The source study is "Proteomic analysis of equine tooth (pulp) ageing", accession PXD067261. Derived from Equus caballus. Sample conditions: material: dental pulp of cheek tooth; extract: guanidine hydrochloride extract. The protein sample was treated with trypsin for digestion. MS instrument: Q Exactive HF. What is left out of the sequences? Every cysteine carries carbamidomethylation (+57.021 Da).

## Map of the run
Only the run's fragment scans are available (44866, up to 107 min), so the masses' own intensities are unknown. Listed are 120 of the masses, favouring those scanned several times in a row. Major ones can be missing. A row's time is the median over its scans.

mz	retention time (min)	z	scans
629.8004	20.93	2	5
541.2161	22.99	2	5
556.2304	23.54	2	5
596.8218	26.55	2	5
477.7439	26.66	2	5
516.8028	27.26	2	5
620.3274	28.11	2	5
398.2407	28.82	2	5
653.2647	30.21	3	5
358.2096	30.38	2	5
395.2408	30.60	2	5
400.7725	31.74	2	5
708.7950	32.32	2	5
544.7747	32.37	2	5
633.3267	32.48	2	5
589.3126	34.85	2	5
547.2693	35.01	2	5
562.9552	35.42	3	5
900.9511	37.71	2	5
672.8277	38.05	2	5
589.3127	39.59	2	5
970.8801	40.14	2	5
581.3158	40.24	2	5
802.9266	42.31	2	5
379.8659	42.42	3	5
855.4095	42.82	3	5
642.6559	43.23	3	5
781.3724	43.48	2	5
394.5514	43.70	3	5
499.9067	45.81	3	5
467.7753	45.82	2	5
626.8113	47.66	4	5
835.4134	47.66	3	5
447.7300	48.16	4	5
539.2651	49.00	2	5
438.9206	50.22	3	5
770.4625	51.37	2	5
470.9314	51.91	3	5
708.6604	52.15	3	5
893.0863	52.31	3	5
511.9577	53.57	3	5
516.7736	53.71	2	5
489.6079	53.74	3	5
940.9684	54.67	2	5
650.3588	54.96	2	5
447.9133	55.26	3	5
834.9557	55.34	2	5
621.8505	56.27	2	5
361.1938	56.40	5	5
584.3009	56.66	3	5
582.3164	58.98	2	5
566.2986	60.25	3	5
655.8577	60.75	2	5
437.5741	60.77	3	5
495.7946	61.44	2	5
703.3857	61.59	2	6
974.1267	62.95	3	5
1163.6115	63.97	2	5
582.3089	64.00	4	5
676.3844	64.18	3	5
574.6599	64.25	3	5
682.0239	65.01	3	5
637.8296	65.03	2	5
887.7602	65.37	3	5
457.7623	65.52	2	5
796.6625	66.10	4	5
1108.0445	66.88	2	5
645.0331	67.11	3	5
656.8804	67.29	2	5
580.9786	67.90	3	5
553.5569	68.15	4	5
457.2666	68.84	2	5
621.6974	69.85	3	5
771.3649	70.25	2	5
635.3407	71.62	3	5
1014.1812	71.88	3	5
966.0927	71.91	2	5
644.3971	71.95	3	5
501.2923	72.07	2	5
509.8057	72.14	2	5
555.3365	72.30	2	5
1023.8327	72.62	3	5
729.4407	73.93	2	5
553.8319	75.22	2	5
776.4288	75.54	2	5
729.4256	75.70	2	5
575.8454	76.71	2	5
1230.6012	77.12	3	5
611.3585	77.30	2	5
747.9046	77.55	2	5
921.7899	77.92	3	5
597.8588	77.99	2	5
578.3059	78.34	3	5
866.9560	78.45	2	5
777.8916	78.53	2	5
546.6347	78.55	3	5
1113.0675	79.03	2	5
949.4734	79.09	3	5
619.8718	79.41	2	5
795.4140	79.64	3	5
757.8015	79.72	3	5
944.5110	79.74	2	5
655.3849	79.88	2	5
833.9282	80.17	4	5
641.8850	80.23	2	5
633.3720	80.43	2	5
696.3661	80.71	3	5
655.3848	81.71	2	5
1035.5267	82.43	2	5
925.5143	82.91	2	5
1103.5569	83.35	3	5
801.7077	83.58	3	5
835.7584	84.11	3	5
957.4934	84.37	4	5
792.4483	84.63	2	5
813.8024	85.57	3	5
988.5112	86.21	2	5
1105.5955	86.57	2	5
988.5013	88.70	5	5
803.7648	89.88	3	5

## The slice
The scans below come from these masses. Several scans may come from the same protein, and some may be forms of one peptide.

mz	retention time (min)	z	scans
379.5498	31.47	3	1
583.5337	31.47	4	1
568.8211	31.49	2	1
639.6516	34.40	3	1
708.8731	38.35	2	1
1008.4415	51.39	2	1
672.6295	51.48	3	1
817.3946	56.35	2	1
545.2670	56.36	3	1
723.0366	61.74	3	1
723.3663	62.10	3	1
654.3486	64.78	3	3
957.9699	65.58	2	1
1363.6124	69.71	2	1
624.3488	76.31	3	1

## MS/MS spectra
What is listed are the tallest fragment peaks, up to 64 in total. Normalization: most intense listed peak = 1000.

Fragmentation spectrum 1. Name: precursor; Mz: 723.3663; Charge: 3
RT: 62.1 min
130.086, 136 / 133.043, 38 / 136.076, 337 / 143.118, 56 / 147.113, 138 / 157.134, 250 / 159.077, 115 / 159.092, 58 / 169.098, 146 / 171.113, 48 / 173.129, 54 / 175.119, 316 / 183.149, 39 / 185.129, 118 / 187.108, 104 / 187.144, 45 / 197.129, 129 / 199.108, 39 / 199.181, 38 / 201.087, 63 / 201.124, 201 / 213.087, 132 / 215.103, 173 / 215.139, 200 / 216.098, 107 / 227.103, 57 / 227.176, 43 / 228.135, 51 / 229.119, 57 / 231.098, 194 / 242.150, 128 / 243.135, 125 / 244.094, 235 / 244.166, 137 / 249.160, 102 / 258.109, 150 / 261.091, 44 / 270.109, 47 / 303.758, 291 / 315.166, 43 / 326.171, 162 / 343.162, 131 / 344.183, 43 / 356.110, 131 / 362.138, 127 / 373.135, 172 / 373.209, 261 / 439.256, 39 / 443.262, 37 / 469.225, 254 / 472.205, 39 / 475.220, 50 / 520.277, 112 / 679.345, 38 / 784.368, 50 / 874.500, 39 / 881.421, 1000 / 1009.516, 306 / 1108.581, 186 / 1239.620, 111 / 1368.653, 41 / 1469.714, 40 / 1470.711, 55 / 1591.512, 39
Proposed peptide: VDQEILTEMVKPSIDYMR via the M+1 peak
Reliability: high, 99%
From: LanC-like protein 2 (LANCL2, A0A9L0TLG7)
Peaks accounted for: y1 (175.119), y3 (469.225), y6 (784.368), y7 (881.421), y8 (1009.516), y9 (1108.581), y10 (1239.620), y12 (1469.714), b2 (215.103), b3 (343.162), b4 (472.205), a2 (187.108), a3 (315.166), LTE-H2O internal (326.171), LTE internal (344.183), TEM internal (362.138), DQE internal (373.135), LTEM internal (475.220), Y immonium (136.076), y12 13C (1470.711)

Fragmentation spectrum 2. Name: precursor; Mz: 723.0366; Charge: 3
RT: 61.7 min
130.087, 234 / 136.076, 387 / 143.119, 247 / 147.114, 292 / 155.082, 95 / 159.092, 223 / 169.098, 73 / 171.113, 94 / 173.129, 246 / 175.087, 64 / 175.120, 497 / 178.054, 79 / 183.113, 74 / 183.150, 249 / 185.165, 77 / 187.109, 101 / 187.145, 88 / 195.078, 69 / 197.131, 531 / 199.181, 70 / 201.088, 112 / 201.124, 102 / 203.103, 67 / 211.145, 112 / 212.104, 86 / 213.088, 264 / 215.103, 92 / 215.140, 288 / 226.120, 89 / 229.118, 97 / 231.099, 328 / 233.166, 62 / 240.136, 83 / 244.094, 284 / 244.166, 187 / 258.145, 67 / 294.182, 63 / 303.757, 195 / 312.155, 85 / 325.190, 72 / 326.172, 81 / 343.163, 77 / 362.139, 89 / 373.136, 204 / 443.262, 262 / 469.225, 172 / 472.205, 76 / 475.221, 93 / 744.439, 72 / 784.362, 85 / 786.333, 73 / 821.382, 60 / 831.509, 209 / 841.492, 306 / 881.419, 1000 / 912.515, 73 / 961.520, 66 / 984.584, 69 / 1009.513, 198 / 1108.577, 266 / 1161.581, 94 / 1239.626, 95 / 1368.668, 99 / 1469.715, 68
Proposed peptide: VDQEILTEMVKPSIDYMR
Reliability: high, 99%
From: LanC-like protein 2 (LANCL2, A0A9L0TLG7)
Peaks accounted for: y1 (175.120), y3 (469.225), y6 (784.362), y7 (881.419), y8 (1009.513), y9 (1108.577), y10 (1239.626), y11 (1368.668), y12 (1469.715), b2 (215.103), b3 (343.163), b4 (472.205), a2 (187.109), TEM internal (362.139), DQE internal (373.136), LTEM internal (475.221), Y immonium (136.076)

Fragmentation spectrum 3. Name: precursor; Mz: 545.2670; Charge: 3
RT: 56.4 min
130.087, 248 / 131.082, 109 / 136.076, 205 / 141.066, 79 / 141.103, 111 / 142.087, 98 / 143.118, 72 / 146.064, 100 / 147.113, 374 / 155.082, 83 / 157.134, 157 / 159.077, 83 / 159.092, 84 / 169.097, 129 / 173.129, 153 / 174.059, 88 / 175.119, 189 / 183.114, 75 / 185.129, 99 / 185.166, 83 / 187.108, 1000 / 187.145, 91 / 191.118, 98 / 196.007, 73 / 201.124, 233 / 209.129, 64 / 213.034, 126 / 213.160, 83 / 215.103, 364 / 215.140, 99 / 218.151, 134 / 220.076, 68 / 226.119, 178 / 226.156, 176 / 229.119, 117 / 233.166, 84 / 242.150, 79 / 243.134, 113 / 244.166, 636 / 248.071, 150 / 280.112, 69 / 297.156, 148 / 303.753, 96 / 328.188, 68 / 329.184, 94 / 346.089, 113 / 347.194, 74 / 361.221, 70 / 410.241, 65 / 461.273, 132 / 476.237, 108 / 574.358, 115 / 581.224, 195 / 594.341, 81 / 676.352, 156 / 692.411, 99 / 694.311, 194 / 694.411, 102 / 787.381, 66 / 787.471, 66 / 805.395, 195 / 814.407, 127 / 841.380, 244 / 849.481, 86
Proposed peptide: VDDDLGTIESLEEAK
Reliability: high, 99%
From: Myosin-10 (MYH10, A0A3Q2I8P4)
Peaks accounted for: y1 (147.113), y2 (218.151), y3 (347.194), y4 (476.237), y6 (676.352), y7 (805.395), b2 (215.103), y1-NH3 (130.087), y2-NH3 (201.124), y3-H2O (329.184), y7-H2O (787.381), a2 (187.108), DDD internal (346.089)

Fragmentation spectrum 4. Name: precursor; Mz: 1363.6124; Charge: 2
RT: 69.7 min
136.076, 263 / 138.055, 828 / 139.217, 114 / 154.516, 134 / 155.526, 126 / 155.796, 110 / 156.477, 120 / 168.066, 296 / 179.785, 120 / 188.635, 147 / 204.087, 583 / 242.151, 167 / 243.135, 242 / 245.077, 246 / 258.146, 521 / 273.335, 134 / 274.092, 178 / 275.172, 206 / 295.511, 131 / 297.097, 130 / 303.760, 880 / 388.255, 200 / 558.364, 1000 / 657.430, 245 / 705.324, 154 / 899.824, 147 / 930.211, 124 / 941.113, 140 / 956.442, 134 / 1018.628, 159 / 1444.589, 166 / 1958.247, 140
Proposed peptide: LEEEDEDQDDGESGCTFLVGLIQK
Reliability: fairly high, 90%
From: Calpain-2 catalytic subunit (CAPN2, F6PGW8)
Peaks accounted for: y2 (275.172), y3 (388.255), y5 (558.364), y6 (657.430), y9 (1018.628), b2 (243.135), y2-NH3 (258.146)

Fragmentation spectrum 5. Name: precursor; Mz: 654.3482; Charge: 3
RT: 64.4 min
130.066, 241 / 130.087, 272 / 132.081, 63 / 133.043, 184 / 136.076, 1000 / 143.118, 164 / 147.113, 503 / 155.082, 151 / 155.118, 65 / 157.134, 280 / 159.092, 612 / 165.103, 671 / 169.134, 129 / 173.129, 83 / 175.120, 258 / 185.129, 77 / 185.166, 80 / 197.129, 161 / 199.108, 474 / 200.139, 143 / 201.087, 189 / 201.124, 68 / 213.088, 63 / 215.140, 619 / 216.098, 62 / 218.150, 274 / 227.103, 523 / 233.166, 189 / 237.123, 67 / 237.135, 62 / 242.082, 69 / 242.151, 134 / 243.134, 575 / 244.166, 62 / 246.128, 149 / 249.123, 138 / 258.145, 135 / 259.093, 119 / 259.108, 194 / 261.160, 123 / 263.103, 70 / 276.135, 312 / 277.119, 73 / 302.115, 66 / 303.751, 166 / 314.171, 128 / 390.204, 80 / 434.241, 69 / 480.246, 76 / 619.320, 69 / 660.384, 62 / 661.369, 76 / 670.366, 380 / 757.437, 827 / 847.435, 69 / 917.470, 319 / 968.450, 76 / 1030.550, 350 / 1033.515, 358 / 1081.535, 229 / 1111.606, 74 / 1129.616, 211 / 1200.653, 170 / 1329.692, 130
Proposed peptide: IEEFLEAVLCPPRYPK
Reliability: high, 99%
From: Chloride intracellular channel protein 1 (CLIC1, F6ZHQ5)
Peaks accounted for: y1 (147.113), y2 (244.166), y5 (660.384), y6 (757.437), y7 (917.470), y8 (1030.550), y9 (1129.616), y10 (1200.653), y11 (1329.692), b2 (243.134), y1-NH3 (130.087), y3-NH3 (390.204), a2 (215.140), LEA internal (314.171), C(cam) immonium (133.043), Y immonium (136.076)
Probable second peptide in the scan: FQWDLNAWTK, 2+, precursor 654.83. Ions: b2 (276.135), y3 (434.241), y5 (619.320), y7 (847.435), y8 (1033.515)

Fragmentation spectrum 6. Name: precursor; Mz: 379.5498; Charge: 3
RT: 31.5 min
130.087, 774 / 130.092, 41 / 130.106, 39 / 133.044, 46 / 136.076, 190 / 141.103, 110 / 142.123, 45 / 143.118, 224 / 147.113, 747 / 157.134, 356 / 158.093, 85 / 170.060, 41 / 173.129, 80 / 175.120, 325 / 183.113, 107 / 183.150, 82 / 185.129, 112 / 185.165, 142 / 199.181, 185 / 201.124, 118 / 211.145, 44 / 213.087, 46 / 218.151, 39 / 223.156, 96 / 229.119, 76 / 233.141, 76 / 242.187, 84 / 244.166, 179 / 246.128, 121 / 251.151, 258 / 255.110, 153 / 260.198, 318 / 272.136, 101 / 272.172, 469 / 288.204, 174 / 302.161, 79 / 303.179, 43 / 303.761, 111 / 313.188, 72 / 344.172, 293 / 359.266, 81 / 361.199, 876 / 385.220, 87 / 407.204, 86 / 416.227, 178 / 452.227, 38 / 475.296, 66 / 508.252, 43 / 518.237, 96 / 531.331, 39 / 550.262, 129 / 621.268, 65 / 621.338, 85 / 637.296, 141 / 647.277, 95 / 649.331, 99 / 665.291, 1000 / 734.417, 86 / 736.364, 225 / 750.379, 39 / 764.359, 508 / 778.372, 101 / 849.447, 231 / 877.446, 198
Proposed peptide: IDRYTEVLK
Reliability: high, 99%
From: Large ribosomal subunit protein uL13 (RPL13A, A0A9L0TAF8)
Peaks accounted for: y1 (147.113), y2 (260.198), y3 (359.266), b2 (229.119), b3 (385.220), b5 (649.331), b6 (778.372), b7 (877.446), y1-NH3 (130.087), y2-H2O (242.187), y6-H2O (734.417), a2 (201.124), a5 (621.338), a6 (750.379), a7 (849.447), RYTE internal (550.262), Y immonium (136.076)

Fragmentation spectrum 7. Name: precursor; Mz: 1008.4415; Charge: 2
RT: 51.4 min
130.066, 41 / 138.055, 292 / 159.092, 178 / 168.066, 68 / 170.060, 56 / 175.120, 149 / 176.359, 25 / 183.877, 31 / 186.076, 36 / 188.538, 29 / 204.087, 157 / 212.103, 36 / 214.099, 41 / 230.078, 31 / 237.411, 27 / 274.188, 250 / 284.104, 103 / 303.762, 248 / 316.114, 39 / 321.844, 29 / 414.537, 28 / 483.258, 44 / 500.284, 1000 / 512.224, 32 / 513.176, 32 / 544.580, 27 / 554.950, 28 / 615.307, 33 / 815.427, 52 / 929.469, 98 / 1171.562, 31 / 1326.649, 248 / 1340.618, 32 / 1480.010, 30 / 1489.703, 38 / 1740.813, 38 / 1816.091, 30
Proposed peptide: WNDNCPNWNTVDPEVR
Reliability: fairly high, 90%
From: Calpain-2 catalytic subunit (CAPN2, F6PGW8)
Peaks accounted for: y1 (175.120), y2 (274.188), y4 (500.284), y5 (615.307), y7 (815.427), y8 (929.469), y11 (1326.649), y4-NH3 (483.258), b2-NH3 (284.104), b4-NH3 (513.176), PN internal (212.103), ND internal (230.078), PNWN internal (512.224), W immonium (159.092)

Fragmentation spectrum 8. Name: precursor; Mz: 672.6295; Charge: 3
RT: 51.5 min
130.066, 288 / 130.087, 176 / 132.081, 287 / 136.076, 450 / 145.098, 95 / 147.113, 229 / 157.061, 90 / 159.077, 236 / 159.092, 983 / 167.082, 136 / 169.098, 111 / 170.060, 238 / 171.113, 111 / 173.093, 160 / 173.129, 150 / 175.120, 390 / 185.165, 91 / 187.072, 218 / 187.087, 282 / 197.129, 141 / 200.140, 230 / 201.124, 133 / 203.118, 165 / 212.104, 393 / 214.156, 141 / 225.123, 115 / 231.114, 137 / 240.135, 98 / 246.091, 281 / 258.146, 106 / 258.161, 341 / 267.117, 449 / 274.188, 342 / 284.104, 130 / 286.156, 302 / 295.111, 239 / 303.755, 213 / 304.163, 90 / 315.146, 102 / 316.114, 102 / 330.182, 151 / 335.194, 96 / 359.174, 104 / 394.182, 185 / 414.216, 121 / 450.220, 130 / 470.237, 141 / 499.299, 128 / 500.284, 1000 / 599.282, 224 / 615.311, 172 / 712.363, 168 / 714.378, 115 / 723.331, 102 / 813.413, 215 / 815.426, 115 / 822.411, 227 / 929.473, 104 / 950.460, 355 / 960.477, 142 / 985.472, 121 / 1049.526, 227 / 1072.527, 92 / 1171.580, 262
The same neutral mass as scan 7, at another charge and at about the same time. The peaks in common include that scan's y1, y2, y4, y5, y7 and y8.
Proposed peptide: WNDNCPNWNTVDPEVR
Reliability: fairly high, 90%
From: Calpain-2 catalytic subunit (CAPN2, F6PGW8)
Peaks accounted for: y1 (175.120), y2 (274.188), y4 (500.284), y5 (615.311), y6 (714.378), y7 (815.426), y8 (929.473), b2-NH3 (284.104), W immonium (159.092)

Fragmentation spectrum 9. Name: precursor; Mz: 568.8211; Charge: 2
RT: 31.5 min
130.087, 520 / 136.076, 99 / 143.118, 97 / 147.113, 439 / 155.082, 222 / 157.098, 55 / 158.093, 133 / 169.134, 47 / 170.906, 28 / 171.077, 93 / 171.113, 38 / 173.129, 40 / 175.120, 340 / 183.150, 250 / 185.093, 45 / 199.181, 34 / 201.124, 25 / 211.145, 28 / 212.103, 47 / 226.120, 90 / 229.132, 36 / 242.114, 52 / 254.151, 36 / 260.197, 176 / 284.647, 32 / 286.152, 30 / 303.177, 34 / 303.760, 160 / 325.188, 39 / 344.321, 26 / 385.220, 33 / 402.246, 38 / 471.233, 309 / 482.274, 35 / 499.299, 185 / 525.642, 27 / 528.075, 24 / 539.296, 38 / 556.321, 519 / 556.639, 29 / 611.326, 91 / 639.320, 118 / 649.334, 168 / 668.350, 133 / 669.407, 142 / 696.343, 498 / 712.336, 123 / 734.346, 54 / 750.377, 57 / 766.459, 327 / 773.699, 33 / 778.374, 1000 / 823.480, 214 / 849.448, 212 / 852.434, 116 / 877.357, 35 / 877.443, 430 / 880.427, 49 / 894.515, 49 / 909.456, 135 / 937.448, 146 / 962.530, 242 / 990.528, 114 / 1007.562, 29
Same neutral mass as scan 6, at another charge and at about the same time. Recurring here: scan 6's b3, b5, b6, b7, y1 and y2.
Proposed peptide: IDRYTEVLK
Reliability: fairly high, 95%
From: Large ribosomal subunit protein uL13 (RPL13A, A0A9L0TAF8)
Peaks accounted for: y1 (147.113), y2 (260.197), b3 (385.220), b5 (649.334), b6 (778.374), b7 (877.443), b8 (990.528), y1-NH3 (130.087), a2 (201.124), a6 (750.377), a7 (849.448), a8 (962.530), Y immonium (136.076)

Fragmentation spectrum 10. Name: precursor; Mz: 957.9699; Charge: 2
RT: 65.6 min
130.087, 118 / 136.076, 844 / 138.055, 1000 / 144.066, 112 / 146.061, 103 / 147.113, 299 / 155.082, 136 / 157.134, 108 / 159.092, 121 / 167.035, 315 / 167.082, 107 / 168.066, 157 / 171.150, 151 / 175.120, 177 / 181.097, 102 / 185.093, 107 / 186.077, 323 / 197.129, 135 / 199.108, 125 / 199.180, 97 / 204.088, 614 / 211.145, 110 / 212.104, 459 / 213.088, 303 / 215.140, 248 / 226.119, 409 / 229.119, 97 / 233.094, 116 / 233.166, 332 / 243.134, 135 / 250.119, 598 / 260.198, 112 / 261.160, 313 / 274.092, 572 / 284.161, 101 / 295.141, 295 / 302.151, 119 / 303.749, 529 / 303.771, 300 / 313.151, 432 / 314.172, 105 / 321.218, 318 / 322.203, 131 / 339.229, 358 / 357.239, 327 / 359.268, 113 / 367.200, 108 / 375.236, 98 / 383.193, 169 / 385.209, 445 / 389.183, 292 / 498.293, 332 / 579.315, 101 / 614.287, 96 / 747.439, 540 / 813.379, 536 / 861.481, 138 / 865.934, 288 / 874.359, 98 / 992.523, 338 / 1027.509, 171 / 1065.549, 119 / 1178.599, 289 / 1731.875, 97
Proposed peptide: NYPNTFWMNPQYVIK
Reliability: high, 99%
From: Calpain-2 catalytic subunit (CAPN2, F6PGW8)
Peaks accounted for: y1 (147.113), y2 (260.198), y3 (359.268), y6 (747.439), y7 (861.481), y8 (992.523), y9 (1178.599), y1-NH3 (130.087), a2 (250.119), PNT-H2O internal (295.141), PNT internal (313.151), PQY internal (389.183), Y immonium (136.076), W immonium (159.092)

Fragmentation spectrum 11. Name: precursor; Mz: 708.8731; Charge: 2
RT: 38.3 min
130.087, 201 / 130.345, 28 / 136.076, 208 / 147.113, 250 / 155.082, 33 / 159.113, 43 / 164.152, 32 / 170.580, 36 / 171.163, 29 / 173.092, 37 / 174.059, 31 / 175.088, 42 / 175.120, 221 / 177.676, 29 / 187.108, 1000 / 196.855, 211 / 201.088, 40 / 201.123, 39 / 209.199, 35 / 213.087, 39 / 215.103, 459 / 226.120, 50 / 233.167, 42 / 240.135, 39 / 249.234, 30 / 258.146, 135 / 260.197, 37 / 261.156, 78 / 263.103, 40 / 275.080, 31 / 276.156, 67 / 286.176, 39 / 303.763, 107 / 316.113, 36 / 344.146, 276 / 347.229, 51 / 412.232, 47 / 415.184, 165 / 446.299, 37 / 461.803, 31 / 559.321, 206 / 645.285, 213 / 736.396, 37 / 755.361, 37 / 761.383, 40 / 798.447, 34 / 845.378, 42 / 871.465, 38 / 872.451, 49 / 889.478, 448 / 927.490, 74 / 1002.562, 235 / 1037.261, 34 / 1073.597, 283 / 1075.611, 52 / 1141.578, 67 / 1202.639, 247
Proposed peptide: DVEALSQRLEEK
Reliability: high, 99%
From: Myosin-10 (MYH10, A0A3Q2I8P4)
Peaks accounted for: y1 (147.113), y2 (276.156), y7 (889.478), y8 (1002.562), y9 (1073.597), y10 (1202.639), b2 (215.103), b3 (344.146), b4 (415.184), b10 (1141.578), y1-NH3 (130.087), y2-H2O (258.146), y7-H2O (871.465), y7-NH3 (872.451), a2 (187.108), EA-CO internal (173.092), EA internal (201.088), LS internal (201.123)

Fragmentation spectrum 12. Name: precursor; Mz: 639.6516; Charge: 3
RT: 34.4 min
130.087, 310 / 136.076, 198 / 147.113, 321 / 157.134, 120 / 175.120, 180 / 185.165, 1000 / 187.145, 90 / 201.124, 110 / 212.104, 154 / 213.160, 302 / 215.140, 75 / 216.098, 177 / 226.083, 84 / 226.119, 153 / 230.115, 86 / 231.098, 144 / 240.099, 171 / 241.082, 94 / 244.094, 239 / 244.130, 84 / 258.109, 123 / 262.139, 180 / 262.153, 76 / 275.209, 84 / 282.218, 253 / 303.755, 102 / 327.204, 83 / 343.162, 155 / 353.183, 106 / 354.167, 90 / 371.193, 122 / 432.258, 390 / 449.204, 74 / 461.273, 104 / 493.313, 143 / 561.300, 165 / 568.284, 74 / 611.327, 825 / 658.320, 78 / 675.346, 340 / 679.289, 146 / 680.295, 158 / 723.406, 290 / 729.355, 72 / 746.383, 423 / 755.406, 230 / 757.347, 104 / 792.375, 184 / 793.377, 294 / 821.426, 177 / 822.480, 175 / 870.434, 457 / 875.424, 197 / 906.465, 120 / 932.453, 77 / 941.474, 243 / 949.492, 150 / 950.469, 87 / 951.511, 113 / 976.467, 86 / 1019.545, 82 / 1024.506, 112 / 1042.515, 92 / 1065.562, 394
Proposed peptide: LQRELDDATEANEGLSR
Reliability: high, 99%
From: Myosin-10 (MYH10, A0A3Q2I8P4)
Peaks accounted for: y1 (175.120), y2 (262.153), y4 (432.258), y5 (561.300), y6 (675.346), y7 (746.383), y8 (875.424), y9 (976.467), b6 (755.406), b7 (870.434), b8 (941.474), b9 (1042.515), y6-NH3 (658.320), y7-NH3 (729.355), b9-H2O (1024.506)
Probable second peptide in the scan: LVNEVTEFAKK, 2+, precursor 639.36. Ions: y1 (147.113), b2 (213.160), y2 (275.209), b3 (327.204), y4 (493.313), y6 (723.406), y7 (822.480), y8 (951.511), y9 (1065.562)

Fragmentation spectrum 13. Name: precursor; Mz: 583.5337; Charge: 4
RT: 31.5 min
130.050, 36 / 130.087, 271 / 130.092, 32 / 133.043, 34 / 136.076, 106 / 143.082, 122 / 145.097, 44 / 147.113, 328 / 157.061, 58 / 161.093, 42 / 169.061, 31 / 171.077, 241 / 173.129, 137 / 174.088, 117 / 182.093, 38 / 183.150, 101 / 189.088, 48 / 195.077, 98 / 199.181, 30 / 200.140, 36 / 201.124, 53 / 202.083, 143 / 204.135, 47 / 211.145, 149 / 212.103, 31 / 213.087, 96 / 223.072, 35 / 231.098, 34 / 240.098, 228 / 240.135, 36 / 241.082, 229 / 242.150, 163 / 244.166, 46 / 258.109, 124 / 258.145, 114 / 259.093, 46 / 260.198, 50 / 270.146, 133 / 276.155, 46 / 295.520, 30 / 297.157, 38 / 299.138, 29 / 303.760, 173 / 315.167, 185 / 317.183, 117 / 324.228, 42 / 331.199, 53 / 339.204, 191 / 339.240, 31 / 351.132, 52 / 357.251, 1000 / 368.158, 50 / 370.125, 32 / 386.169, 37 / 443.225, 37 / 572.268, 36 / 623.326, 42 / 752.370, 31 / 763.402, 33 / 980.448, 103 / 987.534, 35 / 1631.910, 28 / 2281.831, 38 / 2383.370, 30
Proposed peptide: NSLQEQQEEEEEARKNLEK
Reliability: fairly high, 90%
From: Myosin-10 (MYH10, A0A3Q2I8P4)
Peaks accounted for: y1 (147.113), y2 (276.155), y10(2+) (623.326), y12(2+) (752.370), b2 (202.083), b3 (315.167), b4 (443.225), b5 (572.268), y1-NH3 (130.087), y2-H2O (258.145), b3-H2O (297.157), a2 (174.088), QEQ-H2O internal (368.158), QEQ internal (386.169)

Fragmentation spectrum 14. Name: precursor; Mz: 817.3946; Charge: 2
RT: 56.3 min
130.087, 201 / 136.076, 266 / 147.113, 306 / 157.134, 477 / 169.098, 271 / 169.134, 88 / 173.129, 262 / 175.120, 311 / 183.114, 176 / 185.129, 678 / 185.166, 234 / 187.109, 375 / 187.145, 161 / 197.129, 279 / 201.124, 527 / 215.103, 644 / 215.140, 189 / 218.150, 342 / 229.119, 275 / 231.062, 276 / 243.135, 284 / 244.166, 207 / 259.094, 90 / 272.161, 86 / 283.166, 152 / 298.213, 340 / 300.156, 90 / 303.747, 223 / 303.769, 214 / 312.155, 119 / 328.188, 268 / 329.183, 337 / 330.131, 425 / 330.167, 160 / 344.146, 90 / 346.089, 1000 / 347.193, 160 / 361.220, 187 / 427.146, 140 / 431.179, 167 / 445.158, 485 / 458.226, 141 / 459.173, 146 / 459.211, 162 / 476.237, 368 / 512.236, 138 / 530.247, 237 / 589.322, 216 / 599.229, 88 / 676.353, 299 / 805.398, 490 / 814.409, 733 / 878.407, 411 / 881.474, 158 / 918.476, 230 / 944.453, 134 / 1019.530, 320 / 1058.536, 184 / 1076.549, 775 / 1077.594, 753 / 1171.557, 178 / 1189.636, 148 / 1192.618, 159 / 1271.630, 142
Same neutral mass as scan 3, in a different charge state and at about the same time. Shared peaks include scan 3's b2, y1, y2, y3, y4, y6 and y7.
Proposed peptide: VDDDLGTIESLEEAK
Reliability: high, 99%
From: Myosin-10 (MYH10, A0A3Q2I8P4)
Peaks accounted for: y1 (147.113), y2 (218.150), y3 (347.193), y4 (476.237), y5 (589.322), y6 (676.353), y7 (805.398), y8 (918.476), y9 (1019.530), y10 (1076.549), y11 (1189.636), b2 (215.103), b3 (330.131), b4 (445.158), y1-NH3 (130.087), y2-NH3 (201.124), y3-H2O (329.183), y3-NH3 (330.167), y4-H2O (458.226), y4-NH3 (459.211), y10-H2O (1058.536), b4-H2O (427.146), a2 (187.109), TI-CO internal (187.145), TI-H2O internal (197.129), TI internal (215.140), DL internal (229.119), DD internal (231.062), IE internal (243.135), EE internal (259.094), LGT internal (272.161), DDL internal (344.146), DDD internal (346.089), DDDL internal (459.173)
Probable second peptide in the scan: AILVDLEPGTM(ox)DSVR, 2+, precursor 816.42. Ions: y1 (175.120), b2 (185.129), b3 (298.213), y3 (361.220), y8 (878.407), b12 (1271.630)

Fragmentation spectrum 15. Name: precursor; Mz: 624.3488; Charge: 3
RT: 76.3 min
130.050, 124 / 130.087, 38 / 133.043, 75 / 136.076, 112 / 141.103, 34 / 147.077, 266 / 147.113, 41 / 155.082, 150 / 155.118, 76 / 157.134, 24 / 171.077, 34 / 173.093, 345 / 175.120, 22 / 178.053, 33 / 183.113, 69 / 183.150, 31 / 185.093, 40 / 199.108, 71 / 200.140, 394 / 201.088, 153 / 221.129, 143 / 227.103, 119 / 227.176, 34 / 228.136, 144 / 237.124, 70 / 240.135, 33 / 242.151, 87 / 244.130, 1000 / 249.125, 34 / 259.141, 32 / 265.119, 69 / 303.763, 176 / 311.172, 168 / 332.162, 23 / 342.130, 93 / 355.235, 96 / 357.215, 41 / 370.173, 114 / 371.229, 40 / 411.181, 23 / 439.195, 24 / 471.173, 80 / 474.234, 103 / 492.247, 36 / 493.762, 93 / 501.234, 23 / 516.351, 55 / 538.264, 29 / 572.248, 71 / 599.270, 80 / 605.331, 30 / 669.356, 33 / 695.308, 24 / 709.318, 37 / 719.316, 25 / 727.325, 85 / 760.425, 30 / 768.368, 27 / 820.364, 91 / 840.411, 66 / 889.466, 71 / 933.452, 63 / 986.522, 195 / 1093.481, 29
Proposed peptide: NITYLPSGQSVLLQLPQ
Reliability: fairly high, 90%
From: Prohibitin (PHB1, A0A3Q2H5B0)
Peaks accounted for: y1 (147.077), y2 (244.130), y3 (357.215), b2 (228.136), b4 (492.247), b5 (605.331), y1-NH3 (130.050), y2-NH3 (227.103), b3-H2O (311.172), b4-H2O (474.234), a2 (200.140), PS internal (185.093), LL internal (227.176), TY-CO internal (237.124), LQ internal (242.151), TY internal (265.119), LLQ internal (355.235), PSGQ internal (370.173), Y immonium (136.076)

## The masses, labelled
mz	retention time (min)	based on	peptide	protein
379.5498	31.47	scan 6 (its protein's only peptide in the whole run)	IDRYTEVLK	RPL13A (rests on one peptide)
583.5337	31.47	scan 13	NSLQEQQEEEEEARKNLEK	MYH10
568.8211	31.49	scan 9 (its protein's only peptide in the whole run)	IDRYTEVLK	RPL13A (rests on one peptide)
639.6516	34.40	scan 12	LQRELDDATEANEGLSR	MYH10
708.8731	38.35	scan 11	DVEALSQRLEEK	MYH10
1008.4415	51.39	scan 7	WNDNCPNWNTVDPEVR	CAPN2
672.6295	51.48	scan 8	WNDNCPNWNTVDPEVR	CAPN2
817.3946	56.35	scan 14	VDDDLGTIESLEEAK	MYH10
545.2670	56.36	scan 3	VDDDLGTIESLEEAK	MYH10
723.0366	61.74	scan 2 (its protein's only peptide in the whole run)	VDQEILTEMVKPSIDYMR	LANCL2 (rests on one peptide)
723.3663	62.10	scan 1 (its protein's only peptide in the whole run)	VDQEILTEMVKPSIDYMR via the M+1 peak	LANCL2 (rests on one peptide)
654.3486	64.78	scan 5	IEEFLEAVLCPPRYPK	CLIC1
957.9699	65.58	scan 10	NYPNTFWMNPQYVIK	CAPN2
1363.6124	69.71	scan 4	LEEEDEDQDDGESGCTFLVGLIQK	CAPN2
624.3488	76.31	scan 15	NITYLPSGQSVLLQLPQ	PHB1

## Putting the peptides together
- Scans 3, 11, 12, 13 and 14: 4 peptides of Myosin-10 (MYH10, A0A3Q2I8P4). These scans cover residues 1372-1390, 1406-1420, 1426-1437 and 1929-1945 of its 2002 residues.
- Scans 4, 7, 8 and 10: 3 peptides of Calpain-2 catalytic subunit (CAPN2, F6PGW8). These scans cover residues 297-312 and 376-414 of its 722 residues.